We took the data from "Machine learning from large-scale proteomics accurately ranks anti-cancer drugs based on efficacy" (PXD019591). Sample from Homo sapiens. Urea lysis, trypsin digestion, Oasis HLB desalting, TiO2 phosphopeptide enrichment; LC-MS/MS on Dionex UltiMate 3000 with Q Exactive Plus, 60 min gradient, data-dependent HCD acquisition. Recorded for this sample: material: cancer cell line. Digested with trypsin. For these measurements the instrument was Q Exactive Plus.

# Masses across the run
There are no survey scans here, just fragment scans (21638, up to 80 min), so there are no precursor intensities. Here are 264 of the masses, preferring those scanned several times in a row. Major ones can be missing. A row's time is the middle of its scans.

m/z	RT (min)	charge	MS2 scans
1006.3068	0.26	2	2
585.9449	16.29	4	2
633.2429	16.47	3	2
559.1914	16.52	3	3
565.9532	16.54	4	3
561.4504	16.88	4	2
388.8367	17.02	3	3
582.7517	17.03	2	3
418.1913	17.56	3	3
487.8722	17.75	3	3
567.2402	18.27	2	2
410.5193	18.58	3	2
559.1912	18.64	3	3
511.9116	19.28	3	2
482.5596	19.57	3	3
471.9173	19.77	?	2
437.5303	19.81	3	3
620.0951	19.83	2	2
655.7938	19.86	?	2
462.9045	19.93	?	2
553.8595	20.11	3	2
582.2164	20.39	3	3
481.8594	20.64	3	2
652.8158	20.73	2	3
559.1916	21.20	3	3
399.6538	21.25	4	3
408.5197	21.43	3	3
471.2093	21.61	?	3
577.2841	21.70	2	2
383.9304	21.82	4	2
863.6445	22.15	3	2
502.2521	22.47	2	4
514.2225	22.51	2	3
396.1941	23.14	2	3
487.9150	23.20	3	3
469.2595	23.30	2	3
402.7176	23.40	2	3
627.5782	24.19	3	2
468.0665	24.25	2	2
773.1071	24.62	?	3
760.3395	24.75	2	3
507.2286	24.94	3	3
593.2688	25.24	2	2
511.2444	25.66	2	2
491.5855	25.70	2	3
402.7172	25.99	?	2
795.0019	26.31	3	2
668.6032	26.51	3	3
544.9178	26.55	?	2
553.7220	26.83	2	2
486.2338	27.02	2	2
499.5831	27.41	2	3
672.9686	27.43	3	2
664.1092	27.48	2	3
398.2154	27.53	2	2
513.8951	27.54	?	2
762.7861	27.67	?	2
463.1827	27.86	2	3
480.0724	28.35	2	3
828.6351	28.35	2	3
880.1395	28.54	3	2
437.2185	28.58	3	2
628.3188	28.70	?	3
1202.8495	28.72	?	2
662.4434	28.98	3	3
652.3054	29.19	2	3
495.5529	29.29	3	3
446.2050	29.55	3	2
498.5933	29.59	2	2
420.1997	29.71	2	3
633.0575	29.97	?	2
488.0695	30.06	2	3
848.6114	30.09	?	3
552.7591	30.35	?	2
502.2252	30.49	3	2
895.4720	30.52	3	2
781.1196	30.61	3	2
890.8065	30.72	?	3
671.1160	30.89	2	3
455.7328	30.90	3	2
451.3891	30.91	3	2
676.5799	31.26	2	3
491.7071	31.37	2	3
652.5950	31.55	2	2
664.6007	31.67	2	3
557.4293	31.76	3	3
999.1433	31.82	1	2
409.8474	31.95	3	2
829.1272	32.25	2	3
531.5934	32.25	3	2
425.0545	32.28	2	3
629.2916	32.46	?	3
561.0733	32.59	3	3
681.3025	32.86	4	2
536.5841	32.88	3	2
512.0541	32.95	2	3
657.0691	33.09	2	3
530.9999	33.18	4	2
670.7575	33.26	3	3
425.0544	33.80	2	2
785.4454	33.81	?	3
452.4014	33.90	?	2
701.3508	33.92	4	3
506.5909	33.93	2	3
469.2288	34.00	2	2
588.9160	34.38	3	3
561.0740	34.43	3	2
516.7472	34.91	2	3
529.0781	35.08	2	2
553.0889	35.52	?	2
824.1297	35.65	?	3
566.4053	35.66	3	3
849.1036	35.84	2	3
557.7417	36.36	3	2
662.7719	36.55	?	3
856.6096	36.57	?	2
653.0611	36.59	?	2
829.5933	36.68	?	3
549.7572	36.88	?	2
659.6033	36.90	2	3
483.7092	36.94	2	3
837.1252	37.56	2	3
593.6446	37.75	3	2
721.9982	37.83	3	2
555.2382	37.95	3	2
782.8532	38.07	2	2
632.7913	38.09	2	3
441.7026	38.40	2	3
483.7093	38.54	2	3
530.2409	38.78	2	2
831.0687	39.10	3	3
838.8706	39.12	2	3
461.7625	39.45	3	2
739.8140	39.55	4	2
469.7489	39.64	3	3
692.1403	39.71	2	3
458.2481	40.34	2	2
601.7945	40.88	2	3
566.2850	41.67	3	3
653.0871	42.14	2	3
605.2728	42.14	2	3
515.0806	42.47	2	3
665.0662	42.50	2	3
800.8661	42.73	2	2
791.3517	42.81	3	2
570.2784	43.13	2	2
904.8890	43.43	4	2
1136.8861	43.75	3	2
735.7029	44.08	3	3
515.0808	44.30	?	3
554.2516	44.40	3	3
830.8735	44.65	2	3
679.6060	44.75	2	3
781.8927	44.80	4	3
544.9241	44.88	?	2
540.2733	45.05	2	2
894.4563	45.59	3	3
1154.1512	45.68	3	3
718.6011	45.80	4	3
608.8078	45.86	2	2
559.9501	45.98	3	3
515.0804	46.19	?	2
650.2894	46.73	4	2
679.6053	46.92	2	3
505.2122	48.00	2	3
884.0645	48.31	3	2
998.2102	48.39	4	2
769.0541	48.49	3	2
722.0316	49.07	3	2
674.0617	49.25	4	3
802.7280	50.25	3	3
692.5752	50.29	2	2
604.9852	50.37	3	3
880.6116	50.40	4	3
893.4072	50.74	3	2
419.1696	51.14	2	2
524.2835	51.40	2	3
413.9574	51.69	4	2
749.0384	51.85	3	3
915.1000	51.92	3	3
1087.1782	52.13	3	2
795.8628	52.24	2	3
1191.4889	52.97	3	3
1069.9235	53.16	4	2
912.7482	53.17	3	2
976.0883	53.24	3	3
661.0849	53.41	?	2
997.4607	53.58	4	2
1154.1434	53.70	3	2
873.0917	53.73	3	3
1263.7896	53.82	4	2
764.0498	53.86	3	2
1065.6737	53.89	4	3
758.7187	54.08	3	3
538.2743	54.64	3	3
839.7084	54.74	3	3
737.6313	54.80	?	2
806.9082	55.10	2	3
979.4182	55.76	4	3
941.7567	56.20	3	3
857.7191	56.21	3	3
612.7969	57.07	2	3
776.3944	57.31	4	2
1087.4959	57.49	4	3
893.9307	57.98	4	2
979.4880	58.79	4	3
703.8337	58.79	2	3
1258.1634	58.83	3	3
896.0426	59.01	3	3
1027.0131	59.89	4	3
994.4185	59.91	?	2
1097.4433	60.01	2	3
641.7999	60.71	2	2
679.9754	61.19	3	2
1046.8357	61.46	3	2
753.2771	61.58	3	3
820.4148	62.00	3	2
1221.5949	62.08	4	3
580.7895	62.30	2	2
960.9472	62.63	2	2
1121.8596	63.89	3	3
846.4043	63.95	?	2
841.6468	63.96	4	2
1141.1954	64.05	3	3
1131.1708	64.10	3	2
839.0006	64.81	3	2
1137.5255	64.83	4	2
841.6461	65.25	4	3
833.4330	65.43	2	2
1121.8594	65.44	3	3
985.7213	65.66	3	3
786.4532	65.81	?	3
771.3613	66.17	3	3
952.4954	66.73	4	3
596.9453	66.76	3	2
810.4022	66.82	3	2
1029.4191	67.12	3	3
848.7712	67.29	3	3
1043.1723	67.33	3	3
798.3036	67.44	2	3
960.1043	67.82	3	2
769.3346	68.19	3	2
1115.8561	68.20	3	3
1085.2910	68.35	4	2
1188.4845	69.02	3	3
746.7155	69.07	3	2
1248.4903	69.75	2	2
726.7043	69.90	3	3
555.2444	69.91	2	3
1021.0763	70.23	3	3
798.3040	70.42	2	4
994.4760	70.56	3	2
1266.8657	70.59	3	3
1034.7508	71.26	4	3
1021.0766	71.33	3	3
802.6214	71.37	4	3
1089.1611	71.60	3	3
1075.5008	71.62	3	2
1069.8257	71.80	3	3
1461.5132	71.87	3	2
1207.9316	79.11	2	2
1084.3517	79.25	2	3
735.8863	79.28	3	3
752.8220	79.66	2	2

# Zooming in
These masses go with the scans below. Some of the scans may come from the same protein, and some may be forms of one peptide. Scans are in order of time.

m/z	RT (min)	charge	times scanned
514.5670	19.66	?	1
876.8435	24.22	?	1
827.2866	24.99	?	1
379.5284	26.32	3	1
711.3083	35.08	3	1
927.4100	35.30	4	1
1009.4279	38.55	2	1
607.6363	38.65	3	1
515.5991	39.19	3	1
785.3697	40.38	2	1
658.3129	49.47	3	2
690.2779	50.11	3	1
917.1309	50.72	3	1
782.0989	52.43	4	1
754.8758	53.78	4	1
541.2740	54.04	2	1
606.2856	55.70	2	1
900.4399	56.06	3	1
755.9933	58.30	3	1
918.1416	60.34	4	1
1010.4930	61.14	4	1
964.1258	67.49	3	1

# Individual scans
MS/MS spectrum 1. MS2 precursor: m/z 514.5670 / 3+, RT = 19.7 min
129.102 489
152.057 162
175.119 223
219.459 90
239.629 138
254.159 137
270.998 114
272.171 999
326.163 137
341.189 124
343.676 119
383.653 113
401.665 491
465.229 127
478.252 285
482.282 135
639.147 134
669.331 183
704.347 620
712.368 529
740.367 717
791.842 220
Possible identities:
1. SPRPGSSAPEHS(+79.97)PR (fairly high)
Protein: Serine/threonine-protein kinase ULK1 (ULK1, O75385)
Annotated peaks:
175.119 → y1
272.171 → y2
401.665 → y6^2
341.189 → b3
669.331 → b7
740.367 → b8
254.159 → y2-18
478.252 → y4-98
704.347 → y6-98
326.163 → b7-18^2
712.368 → a8

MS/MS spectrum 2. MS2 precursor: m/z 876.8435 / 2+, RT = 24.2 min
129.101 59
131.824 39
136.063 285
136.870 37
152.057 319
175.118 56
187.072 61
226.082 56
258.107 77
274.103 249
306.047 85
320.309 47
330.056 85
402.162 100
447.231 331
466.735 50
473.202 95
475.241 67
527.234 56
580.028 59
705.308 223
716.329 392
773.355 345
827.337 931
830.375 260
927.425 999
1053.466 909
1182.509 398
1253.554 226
Possible identities:
1. SGEQAEGS(+79.97)PGGPGDSQGR (high)
Protein: Cyclin-dependent kinase inhibitor 1 (CDKN1A, P38936)
Annotated peaks:
175.118 → y1
447.231 → y4
716.329 → y7
773.355 → y8
830.375 → y9
927.425 → y10
274.103 → b3
402.162 → b4
473.202 → b5
1053.466 → y12-98
527.234 → y12-98^2
1182.509 → y13-98
1253.554 → y14-98
187.072 → internal-GE
258.107 → internal-EQ

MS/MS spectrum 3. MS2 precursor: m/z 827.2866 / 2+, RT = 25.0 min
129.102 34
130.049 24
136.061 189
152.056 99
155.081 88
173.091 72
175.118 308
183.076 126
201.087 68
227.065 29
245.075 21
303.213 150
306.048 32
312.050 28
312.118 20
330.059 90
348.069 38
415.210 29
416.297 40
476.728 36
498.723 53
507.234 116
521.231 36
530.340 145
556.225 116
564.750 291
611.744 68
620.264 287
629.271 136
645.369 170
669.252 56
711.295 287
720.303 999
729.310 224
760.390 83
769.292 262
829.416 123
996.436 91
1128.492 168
Possible identities:
1. EAEDS(+79.97)DS(+79.97)DDNIKR (high)
Protein: Protein IWS1 homolog (IWS1, Q96ST2)
Annotated peaks:
175.118 → y1
303.213 → y2
416.297 → y3
530.340 → y4
645.369 → y5
760.390 → y6
201.087 → b2
829.416 → y7-98
415.210 → y7-98^2
556.225 → y9-98^2
183.076 → b2-18
312.118 → b3-18
173.091 → a2

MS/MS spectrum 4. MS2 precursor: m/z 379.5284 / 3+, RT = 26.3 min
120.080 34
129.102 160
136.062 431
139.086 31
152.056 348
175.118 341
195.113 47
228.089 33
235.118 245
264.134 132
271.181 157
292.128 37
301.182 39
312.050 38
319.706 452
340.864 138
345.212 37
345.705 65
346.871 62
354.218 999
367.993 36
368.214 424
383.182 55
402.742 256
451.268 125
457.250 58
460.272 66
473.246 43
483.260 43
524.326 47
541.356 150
Possible identities:
1. HPPS(+79.97)PPLRR (high)
Protein: Platelet endothelial aggregation receptor 1 (PEAR1, Q5VY43)
Annotated peaks:
175.118 → y1
541.356 → y4
271.181 → y4^2
319.706 → y5^2
235.118 → b2
524.326 → y4-17
354.218 → y6-98^2
402.742 → y7-98^2
451.268 → y8-98^2
346.871 → prec-98^3
195.113 → internal-PP

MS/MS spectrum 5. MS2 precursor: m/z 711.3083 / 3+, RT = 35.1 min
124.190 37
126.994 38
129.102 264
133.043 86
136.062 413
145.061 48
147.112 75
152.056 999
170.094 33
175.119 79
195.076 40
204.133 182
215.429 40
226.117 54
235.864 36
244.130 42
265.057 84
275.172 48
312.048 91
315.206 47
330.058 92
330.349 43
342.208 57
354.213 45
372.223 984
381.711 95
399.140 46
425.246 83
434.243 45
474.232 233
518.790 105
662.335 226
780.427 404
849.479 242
Possible identities:
1. KVSSSS(+79.97)PQSGC(+57.02)PS(+79.97)PTIPAGK (low)
2. KVSSS(+79.97)SPQSGC(+57.02)PS(+79.97)PTIPAGK (very low)
3. KVSS(+79.97)SSPQSGC(+57.02)PS(+79.97)PTIPAGK (very low)
4. KVSSSSPQS(+79.97)GC(+57.02)PS(+79.97)PTIPAGK (very low)
Too few site-determining ions to place the modification firmly.
Protein: Putative Polycomb group protein ASXL2 (ASXL2, Q76L83), if the peptide is right
Annotated peaks, assuming the first:
147.112 → y1
204.133 → y2
275.172 → y3
372.223 → y4
342.208 → y7^2
474.232 → y9^2
315.206 → b3
129.102 → y1-18
354.213 → y4-18
849.479 → y9-98
425.246 → y9-98^2
226.117 → internal-PAG
133.043 → imm C(cam)

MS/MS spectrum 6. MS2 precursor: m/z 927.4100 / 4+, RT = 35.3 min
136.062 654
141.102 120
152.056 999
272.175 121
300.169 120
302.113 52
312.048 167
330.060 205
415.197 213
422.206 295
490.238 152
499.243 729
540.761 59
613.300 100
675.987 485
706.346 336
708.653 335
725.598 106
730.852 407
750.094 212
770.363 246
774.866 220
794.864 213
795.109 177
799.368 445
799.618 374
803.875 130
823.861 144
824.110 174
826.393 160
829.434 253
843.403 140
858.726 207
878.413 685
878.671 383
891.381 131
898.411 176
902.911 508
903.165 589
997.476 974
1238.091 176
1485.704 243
Possible identities:
1. IWDPTPSHT(+79.97)PAGAATPGRGDT(+79.97)PGHATPGHGGATSSAR (very low)
2. IWDPTPSHTPAGAAT(+79.97)PGRGDT(+79.97)PGHATPGHGGATSSAR (very low)
3. IWDPTPS(+79.97)HTPAGAATPGRGDT(+79.97)PGHATPGHGGATSSAR (very low)
4. IWDPTPSHT(+79.97)PAGAAT(+79.97)PGRGDTPGHATPGHGGATSSAR (very low)
Too few site-determining ions to place the modification firmly.
Protein: Splicing factor 3B subunit 1 (SF3B1, O75533), if the peptide is right
Annotated peaks, assuming the first:
706.346 → y8
843.403 → y9
422.206 → y9^2
997.476 → y11
499.243 → y11^2
730.852 → y16^2
708.653 → y22^3
823.861 → y34^4
300.169 → b2
415.197 → b3
613.300 → b5
490.238 → y11-18^2
540.761 → y12-18^2
1485.704 → b15-98
272.175 → a2
902.911 → prec-98^4
824.110 → y34^4 isotope
903.165 → prec-98^4 isotope

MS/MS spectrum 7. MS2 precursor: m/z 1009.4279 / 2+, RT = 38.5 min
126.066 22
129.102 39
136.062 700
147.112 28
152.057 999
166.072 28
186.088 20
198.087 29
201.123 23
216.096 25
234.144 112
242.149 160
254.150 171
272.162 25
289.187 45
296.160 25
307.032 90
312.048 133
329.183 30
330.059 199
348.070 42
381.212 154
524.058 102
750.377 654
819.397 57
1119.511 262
Possible identities:
1. ASLQSGQEGAGDS(+79.97)PGSQFSK (fairly high)
Protein: Forkhead box protein O1 (FOXO1, Q12778)
Annotated peaks:
147.112 → y1
234.144 → y2
381.212 → y3
750.377 → y7
272.162 → b3
129.102 → y1-18
819.397 → y8-98
1119.511 → y12-98
254.150 → b3-18
186.088 → internal-GAG
329.183 → internal-SLQ

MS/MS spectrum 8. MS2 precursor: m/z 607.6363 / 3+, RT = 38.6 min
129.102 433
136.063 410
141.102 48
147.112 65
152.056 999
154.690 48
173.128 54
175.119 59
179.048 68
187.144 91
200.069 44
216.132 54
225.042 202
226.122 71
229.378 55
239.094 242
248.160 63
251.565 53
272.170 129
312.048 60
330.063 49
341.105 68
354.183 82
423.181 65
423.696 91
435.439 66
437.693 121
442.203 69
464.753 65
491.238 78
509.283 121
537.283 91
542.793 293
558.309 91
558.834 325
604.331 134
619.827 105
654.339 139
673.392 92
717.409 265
Possible identities:
1. ISSKS(+79.97)PGHMVILDQTK (fairly high)
Protein: SAFB-like transcription modulator (SLTM, Q9NWH9)
Annotated peaks:
147.112 → y1
248.160 → y2
491.238 → y4
604.331 → y5
717.409 → y6
542.793 → y9^2
619.827 → y11^2
437.693 → b8^2
129.102 → y1-18
654.339 → y12-98^2
173.128 → a2
423.181 → internal-PGHM

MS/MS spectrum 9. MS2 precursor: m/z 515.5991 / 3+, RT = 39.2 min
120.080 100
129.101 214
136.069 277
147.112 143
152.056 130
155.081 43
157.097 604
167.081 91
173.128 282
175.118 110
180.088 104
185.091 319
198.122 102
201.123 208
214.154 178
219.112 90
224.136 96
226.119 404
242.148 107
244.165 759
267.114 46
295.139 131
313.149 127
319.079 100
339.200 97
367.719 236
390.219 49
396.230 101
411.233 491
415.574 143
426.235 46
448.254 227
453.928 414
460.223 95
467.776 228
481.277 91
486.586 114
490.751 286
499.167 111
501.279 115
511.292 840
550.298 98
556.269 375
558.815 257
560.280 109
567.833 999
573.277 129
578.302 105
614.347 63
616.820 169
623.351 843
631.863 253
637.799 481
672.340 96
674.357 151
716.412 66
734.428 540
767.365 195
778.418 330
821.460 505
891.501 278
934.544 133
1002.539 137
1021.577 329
Possible identities:
1. SPQLSLSPRPAS(+79.97)PK (high)
Protein: Protein Wiz (WIZ, O95785)
Annotated peaks:
147.112 → y1
244.165 → y2
460.223 → y8^2
560.280 → y10^2
616.820 → y11^2
486.586 → y13^3
185.091 → b2
313.149 → b3
426.235 → b4
129.101 → y1-18
481.277 → y5-98
734.428 → y7-98
367.719 → y7-98^2
821.460 → y8-98
411.233 → y8-98^2
934.544 → y9-98
467.776 → y9-98^2
1021.577 → y10-98
511.292 → y10-98^2
567.833 → y11-98^2
631.863 → y12-98^2
672.340 → y12-17^2
167.081 → b2-18
295.139 → b3-18
558.815 → b11-18^2
157.097 → a2
173.128 → internal-LS-28
198.122 → internal-PQ-28
201.123 → internal-LS
214.154 → internal-QL-28
226.119 → internal-PQ
242.148 → internal-QL
339.200 → internal-PQL

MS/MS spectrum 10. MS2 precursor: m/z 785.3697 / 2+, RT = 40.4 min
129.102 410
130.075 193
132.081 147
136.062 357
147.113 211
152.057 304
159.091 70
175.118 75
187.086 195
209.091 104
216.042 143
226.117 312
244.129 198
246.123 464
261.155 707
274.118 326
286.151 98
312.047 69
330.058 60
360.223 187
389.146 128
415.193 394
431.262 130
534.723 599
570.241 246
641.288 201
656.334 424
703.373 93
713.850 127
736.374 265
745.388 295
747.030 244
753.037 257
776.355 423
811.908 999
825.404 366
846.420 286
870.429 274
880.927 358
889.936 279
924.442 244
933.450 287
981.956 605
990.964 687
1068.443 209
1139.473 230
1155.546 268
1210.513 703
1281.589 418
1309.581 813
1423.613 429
Possible identities:
1. REEPEALY(+79.97)AAVNK (high)
Protein: Intersectin-2 (ITSN2, Q9NZM3)
Annotated peaks:
147.113 → y1
261.155 → y2
360.223 → y3
431.262 → y4
1155.546 → y10
286.151 → b2
415.193 → b3
641.288 → b5
825.404 → b7
1068.443 → b8
534.723 → b8^2
1139.473 → b9
570.241 → b9^2
1210.513 → b10
1309.581 → b11
1423.613 → b12
129.102 → y1-18
244.129 → y2-17
1281.589 → a11
736.374 → prec-98^2
776.355 → prec-18^2
216.042 → imm Y(ph)

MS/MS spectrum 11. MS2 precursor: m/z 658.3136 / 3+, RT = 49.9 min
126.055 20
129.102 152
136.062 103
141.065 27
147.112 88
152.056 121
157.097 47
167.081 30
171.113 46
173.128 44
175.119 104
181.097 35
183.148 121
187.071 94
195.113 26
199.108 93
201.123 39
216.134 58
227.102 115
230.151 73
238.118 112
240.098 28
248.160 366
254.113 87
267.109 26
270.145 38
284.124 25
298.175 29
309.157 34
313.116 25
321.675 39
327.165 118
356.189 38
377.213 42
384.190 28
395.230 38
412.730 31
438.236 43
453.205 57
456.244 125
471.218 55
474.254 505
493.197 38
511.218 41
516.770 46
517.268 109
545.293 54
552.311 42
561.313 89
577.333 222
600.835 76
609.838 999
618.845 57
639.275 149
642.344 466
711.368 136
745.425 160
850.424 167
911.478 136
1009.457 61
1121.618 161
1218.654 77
Possible identities:
1. ADSGPTQPPLSLS(+79.97)PAPETK (high)
Protein: Protein transport protein Sec16A (SEC16A, O15027)
Annotated peaks:
147.112 → y1
248.160 → y2
474.254 → y4
545.293 → y5
642.344 → y6
321.675 → y6^2
1009.457 → y9
850.424 → y16^2
187.071 → b2
129.102 → y1-18
230.151 → y2-18
456.244 → y4-18
711.368 → y7-98
356.189 → y7-98^2
412.730 → y8-98^2
453.205 → y8-17^2
911.478 → y9-98
1121.618 → y11-98
561.313 → y11-98^2
609.838 → y12-98^2
313.116 → b4-18
511.218 → b6-18
639.275 → b7-18
171.113 → internal-PT-28
173.128 → internal-LS-28
181.097 → internal-PT-18
195.113 → internal-PP
199.108 → internal-PT
201.123 → internal-LS
227.102 → internal-PE
298.175 → internal-PLS
309.157 → internal-PTQ-18
327.165 → internal-PTQ
384.190 → internal-GPTQ
395.230 → internal-PPLS

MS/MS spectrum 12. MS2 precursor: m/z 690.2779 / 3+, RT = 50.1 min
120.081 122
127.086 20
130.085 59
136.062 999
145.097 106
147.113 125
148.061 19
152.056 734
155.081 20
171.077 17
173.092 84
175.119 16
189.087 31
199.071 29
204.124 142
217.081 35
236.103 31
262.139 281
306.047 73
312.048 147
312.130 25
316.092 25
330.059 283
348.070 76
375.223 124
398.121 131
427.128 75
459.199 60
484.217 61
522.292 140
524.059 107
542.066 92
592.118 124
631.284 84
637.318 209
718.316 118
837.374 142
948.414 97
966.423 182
Possible identities:
1. ATSSHFSASEES(+79.97)MDFLDK (medium)
2. ATSSHFSAS(+79.97)EESMDFLDK (very low)
Too few site-determining ions to place the modification firmly.
Protein: MYND-type zinc finger-containing chromatin reader ZMYND8 (ZMYND8, Q9ULU4)
Annotated peaks, assuming the first:
147.113 → y1
262.139 → y2
375.223 → y3
522.292 → y4
637.318 → y5
173.092 → b2
484.217 → b5
631.284 → b6
718.316 → b7
130.085 → y1-17
837.374 → y7-98
966.423 → y8-98
155.081 → b2-18
145.097 → a2
312.130 → internal-SSH
459.199 → internal-SSHF
120.081 → imm F

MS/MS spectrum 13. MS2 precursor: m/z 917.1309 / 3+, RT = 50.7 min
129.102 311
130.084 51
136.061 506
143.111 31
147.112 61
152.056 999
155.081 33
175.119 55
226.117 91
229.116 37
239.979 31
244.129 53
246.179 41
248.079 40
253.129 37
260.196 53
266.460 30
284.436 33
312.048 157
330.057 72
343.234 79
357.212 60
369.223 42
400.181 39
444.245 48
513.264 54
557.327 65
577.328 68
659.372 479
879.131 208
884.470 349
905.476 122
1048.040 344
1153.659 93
Possible identities:
1. KDLSLGLDDSRTNT(+79.97)PQGVLPSSQLK (medium)
2. KDLSLGLDDS(+79.97)RTNTPQGVLPSSQLK (very low)
3. KDLSLGLDDSRT(+79.97)NTPQGVLPSSQLK (very low)
Too few site-determining ions to place the modification firmly.
Protein: Cyclin-dependent kinase 13 (CDK13, Q14004)
Annotated peaks, assuming the first:
147.112 → y1
260.196 → y2
659.372 → y6
1153.659 → y11
577.328 → y11^2
244.129 → b2
357.212 → b3
444.245 → b4
557.327 → b5
129.102 → y1-18
130.084 → y1-17
905.476 → y17-98^2
1048.040 → y20-98^2
226.117 → b2-18
884.470 → prec-98^3
229.116 → internal-DL
400.181 → internal-PSSQ
513.264 → internal-PSSQL

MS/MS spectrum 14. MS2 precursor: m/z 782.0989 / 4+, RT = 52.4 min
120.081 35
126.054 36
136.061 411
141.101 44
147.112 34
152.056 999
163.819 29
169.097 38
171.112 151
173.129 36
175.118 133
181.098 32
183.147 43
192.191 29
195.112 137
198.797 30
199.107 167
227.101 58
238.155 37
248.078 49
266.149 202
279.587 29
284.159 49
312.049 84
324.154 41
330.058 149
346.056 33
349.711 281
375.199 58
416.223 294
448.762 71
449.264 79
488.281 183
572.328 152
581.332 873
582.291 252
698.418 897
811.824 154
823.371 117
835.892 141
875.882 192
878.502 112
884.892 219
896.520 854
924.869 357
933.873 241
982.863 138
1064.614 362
Possible identities: unassigned

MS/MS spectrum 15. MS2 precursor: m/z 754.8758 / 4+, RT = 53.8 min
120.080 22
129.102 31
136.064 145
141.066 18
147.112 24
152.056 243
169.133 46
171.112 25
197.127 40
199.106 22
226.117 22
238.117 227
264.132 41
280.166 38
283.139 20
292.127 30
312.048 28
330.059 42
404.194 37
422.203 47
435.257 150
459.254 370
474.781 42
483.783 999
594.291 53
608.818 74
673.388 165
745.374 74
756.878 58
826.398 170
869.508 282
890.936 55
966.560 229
Possible identities:
1. S(+79.97)APTTLYLVHTDHAYQATPPVTIPGSAK (medium)
2. SAPTT(+79.97)LYLVHTDHAYQATPPVTIPGSAK (very low)
3. SAPT(+79.97)TLYLVHTDHAYQATPPVTIPGSAK (very low)
Too few site-determining ions to place the modification firmly.
Protein: Zinc finger protein 704 (ZNF704, Q6ZNC4)
Annotated peaks, assuming the first:
147.112 → y1
459.254 → y5
673.388 → y7
869.508 → y9
435.257 → y9^2
966.560 → y10
483.783 → y10^2
129.102 → y1-18
474.781 → y10-18^2
141.066 → b2-98
238.117 → b3-98
745.374 → b14-98^2
890.936 → b16-98^2
169.133 → internal-PV-28
171.112 → internal-PT-28
197.127 → internal-PV
199.106 → internal-PT
264.132 → internal-YQ-28
292.127 → internal-YQ

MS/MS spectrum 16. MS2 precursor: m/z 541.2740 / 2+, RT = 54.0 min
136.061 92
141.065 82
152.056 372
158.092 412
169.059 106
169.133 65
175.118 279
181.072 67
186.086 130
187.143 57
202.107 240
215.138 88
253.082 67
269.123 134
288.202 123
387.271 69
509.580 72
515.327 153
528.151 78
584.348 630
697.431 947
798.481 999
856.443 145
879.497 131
Possible identities:
1. NATLS(+79.97)QVLR (high)
Protein: Protein FAM114A2 (FAM114A2, Q9NRY5)
Annotated peaks:
175.118 → y1
288.202 → y2
387.271 → y3
515.327 → y4
186.086 → b2
584.348 → y5-98
697.431 → y6-98
798.481 → y7-98
169.059 → b2-17
269.123 → b3-18
158.092 → a2
187.143 → internal-TL-28
215.138 → internal-TL

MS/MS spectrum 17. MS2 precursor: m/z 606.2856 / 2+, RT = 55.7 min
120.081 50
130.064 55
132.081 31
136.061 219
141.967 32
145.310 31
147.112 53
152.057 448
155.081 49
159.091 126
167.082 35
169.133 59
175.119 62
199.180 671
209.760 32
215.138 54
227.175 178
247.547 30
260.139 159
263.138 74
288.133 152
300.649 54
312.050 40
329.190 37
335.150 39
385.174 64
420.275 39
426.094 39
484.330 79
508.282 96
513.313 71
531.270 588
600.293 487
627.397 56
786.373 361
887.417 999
Possible identities:
1. LITWS(+79.97)PVC(+57.02)R (fairly high)
Protein: Glutathione peroxidase 1 (GPX1, P07203)
Annotated peaks:
175.119 → y1
335.150 → y2
531.270 → y4
227.175 → b2
600.293 → y5-98
300.649 → y5-98^2
786.373 → y6-98
887.417 → y7-98
199.180 → a2
215.138 → internal-IT
260.139 → internal-TW-28
288.133 → internal-TW
159.091 → imm W

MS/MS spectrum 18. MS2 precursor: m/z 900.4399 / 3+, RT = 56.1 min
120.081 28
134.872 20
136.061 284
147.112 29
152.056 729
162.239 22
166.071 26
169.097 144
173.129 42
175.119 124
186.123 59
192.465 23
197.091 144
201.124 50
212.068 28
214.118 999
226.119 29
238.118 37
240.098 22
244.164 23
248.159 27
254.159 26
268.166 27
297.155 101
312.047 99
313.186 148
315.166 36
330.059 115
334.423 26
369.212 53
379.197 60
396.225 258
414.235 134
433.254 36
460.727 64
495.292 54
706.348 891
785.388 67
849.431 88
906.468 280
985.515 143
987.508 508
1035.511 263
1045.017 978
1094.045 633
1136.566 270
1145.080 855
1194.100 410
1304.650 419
Possible identities:
1. VNVTVDYIRPAS(+79.97)PATETVPAFSER (high)
Protein: Staphylococcal nuclease domain-containing protein 1 (SND1, Q7KZF4)
Annotated peaks:
175.119 → y1
706.348 → y6
906.468 → y8
1035.511 → y9
1136.566 → y10
1304.650 → y12
214.118 → b2
313.186 → b3
414.235 → b4
849.431 → y16-98^2
987.508 → y18-98^2
1045.017 → y19-98^2
1145.080 → y21-98^2
197.091 → b2-17
396.225 → b4-18
495.292 → b5-18
186.123 → a2
169.097 → internal-PA
173.129 → internal-VT-28
201.124 → internal-VT
254.159 → internal-RP
268.166 → internal-VPA
297.155 → internal-NVT-18
315.166 → internal-NVT
369.212 → internal-TVPA
433.254 → internal-YIR
120.081 → imm F

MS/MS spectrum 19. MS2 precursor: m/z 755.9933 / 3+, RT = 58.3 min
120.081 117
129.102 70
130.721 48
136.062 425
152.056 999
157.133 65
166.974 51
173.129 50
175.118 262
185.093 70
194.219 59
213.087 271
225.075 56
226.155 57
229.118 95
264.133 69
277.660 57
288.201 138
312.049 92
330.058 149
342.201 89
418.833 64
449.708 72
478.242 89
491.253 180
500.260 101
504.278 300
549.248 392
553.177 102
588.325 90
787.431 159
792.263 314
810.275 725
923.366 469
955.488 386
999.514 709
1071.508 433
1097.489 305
Possible identities:
1. RGS(+79.97)GDTSSLIDPDTS(+79.97)LSELR (low)
2. RGS(+79.97)GDTSSLIDPDT(+79.97)SLSELR (very low)
3. RGSGDT(+79.97)SSLIDPDTS(+79.97)LSELR (very low)
Too few site-determining ions to place the modification firmly.
Protein: Leucine-rich repeat flightless-interacting protein 2 (LRRFIP2, Q9Y608), if the peptide is right
Annotated peaks, assuming the first:
175.118 → y1
288.201 → y2
504.278 → y4
1097.489 → y9
549.248 → y9^2
553.177 → b5
787.431 → y7-98
999.514 → y9-98
500.260 → y9-98^2
810.275 → b8-18
923.366 → b9-18
1071.508 → b11-98
185.093 → internal-DP-28
213.087 → internal-DP
229.118 → internal-ID
342.201 → internal-LID

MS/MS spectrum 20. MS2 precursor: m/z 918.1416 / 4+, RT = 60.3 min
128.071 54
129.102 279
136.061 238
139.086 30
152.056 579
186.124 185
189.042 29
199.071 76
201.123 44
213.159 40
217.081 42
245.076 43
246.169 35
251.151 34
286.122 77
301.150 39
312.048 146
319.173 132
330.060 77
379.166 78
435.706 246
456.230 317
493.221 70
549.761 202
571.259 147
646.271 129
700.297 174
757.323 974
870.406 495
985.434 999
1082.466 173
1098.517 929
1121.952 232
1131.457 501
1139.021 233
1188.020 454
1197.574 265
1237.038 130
Possible identities:
1. GKDETDS(+79.97)PTVHLGLDSDS(+79.97)ESELVIDLGEDHSGR (very low)
2. GKDETDS(+79.97)PTVHLGLDS(+79.97)DSESELVIDLGEDHSGR (very low)
3. GKDETDS(+79.97)PTVHLGLDSDSES(+79.97)ELVIDLGEDHSGR (very low)
4. GKDETDS(+79.97)PT(+79.97)VHLGLDSDSESELVIDLGEDHSGR (very low)
Too few site-determining ions to place the modification firmly.
Protein: MYND-type zinc finger-containing chromatin reader ZMYND8 (ZMYND8, Q9ULU4), if the peptide is right
Annotated peaks, assuming the first:
319.173 → y3
456.230 → y4
571.259 → y5
700.297 → y6
757.323 → y7
379.166 → y7^2
870.406 → y8
435.706 → y8^2
985.434 → y9
493.221 → y9^2
1098.517 → y10
549.761 → y10^2
1197.574 → y11
186.124 → b2
301.150 → b3
646.271 → b6
1131.457 → b21-98^2
199.071 → internal-TD-18
201.123 → internal-TV
213.159 → internal-LV
217.081 → internal-TD
245.076 → internal-DE
251.151 → internal-HL

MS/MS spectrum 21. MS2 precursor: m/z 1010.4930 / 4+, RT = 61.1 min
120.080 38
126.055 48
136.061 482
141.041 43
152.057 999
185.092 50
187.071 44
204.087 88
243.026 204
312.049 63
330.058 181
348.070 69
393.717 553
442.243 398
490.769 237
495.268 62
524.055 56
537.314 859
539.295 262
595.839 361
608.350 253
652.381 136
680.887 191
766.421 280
Possible identities:
1. GSPPRPPPPPPLLGTVSS(+79.97)PSSS(+79.97)PTHLWTGEVSAAPPPAR (very low)
2. GSPPRPPPPPPLLGTVSS(+79.97)PSSSPTHLWT(+79.97)GEVSAAPPPAR (very low)
3. GSPPRPPPPPPLLGTVSSPSSS(+79.97)PTHLWT(+79.97)GEVSAAPPPAR (very low)
Too few site-determining ions to place the modification firmly.
Protein: Protein FAM117B (FAM117B, Q6P1L5), if the peptide is right
Annotated peaks, assuming the first:
537.314 → y5
608.350 → y6
766.421 → y8
495.268 → b5
393.717 → b8^2
442.243 → b9^2
490.769 → b10^2
539.295 → b11^2
595.839 → b12^2
652.381 → b13^2
680.887 → b14^2
185.092 → internal-SP
187.071 → internal-GE

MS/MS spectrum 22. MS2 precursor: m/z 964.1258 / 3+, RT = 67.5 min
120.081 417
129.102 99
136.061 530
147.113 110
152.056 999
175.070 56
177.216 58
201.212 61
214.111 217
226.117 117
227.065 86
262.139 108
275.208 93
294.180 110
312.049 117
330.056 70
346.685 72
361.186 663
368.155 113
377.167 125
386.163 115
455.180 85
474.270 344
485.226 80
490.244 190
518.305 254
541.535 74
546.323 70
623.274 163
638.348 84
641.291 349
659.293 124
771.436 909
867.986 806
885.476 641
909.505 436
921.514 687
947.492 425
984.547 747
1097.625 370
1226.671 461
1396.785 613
Possible identities:
1. SSGTAS(+79.97)SVAFT(+79.97)PLQGLEIVNPQAAEKK (very low)
2. SSGTASS(+79.97)VAFT(+79.97)PLQGLEIVNPQAAEKK (very low)
3. SSGT(+79.97)ASSVAFT(+79.97)PLQGLEIVNPQAAEKK (very low)
4. SS(+79.97)GTASSVAFT(+79.97)PLQGLEIVNPQAAEKK (very low)
Too few site-determining ions to place the modification firmly.
Protein: U4/U6 small nuclear ribonucleoprotein Prp31 (PRPF31, Q8WWY3)
Annotated peaks, assuming the first:
147.113 → y1
275.208 → y2
546.323 → y5
771.436 → y7
885.476 → y8
984.547 → y9
1097.625 → y10
1226.671 → y11
1396.785 → y13
867.986 → y16^2
175.070 → b2
129.102 → y1-18
909.505 → y17-98^2
386.163 → b5-18
659.293 → b8-98
226.117 → internal-PQ
638.348 → internal-PLQGLE
120.081 → imm F

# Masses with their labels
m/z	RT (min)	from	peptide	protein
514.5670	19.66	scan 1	SPRPGSSAPEHS(+79.97)PR	ULK1
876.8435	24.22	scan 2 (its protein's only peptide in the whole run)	SGEQAEGS(+79.97)PGGPGDSQGR	CDKN1A (rests on one peptide)
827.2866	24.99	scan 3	EAEDS(+79.97)DS(+79.97)DDNIKR	IWS1
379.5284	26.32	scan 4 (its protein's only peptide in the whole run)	HPPS(+79.97)PPLRR	PEAR1 (rests on one peptide)
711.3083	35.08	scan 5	KVSSSS(+79.97)PQSGC(+57.02)PS(+79.97)PTIPAGK (only a guess)	ASXL2, if the peptide is right
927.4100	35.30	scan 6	IWDPTPSHT(+79.97)PAGAATPGRGDT(+79.97)PGHATPGHGGATSSAR (only a guess)	SF3B1, if the peptide is right
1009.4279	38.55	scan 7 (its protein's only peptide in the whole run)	ASLQSGQEGAGDS(+79.97)PGSQFSK	FOXO1 (rests on one peptide)
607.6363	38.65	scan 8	ISSKS(+79.97)PGHMVILDQTK	SLTM
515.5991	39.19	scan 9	SPQLSLSPRPAS(+79.97)PK	WIZ
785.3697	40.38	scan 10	REEPEALY(+79.97)AAVNK	ITSN2
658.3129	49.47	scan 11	ADSGPTQPPLSLS(+79.97)PAPETK	SEC16A
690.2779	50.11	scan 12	ATSSHFSASEES(+79.97)MDFLDK (site uncertain)	ZMYND8
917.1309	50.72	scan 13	KDLSLGLDDSRTNT(+79.97)PQGVLPSSQLK (site uncertain)	CDK13
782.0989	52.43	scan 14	unknown	-
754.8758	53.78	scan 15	S(+79.97)APTTLYLVHTDHAYQATPPVTIPGSAK (site uncertain)	ZNF704
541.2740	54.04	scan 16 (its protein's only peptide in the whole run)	NATLS(+79.97)QVLR	FAM114A2 (rests on one peptide)
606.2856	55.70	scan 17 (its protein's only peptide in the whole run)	LITWS(+79.97)PVC(+57.02)R	GPX1 (rests on one peptide)
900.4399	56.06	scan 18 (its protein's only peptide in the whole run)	VNVTVDYIRPAS(+79.97)PATETVPAFSER	SND1 (rests on one peptide)
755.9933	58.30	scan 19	RGS(+79.97)GDTSSLIDPDTS(+79.97)LSELR (only a guess)	LRRFIP2, if the peptide is right
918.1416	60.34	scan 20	GKDETDS(+79.97)PTVHLGLDSDS(+79.97)ESELVIDLGEDHSGR (only a guess)	ZMYND8, if the peptide is right
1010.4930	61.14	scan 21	GSPPRPPPPPPLLGTVSS(+79.97)PSSS(+79.97)PTHLWTGEVSAAPPPAR (only a guess)	FAM117B, if the peptide is right
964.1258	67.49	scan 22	SSGTAS(+79.97)SVAFT(+79.97)PLQGLEIVNPQAAEKK (site uncertain)	PRPF31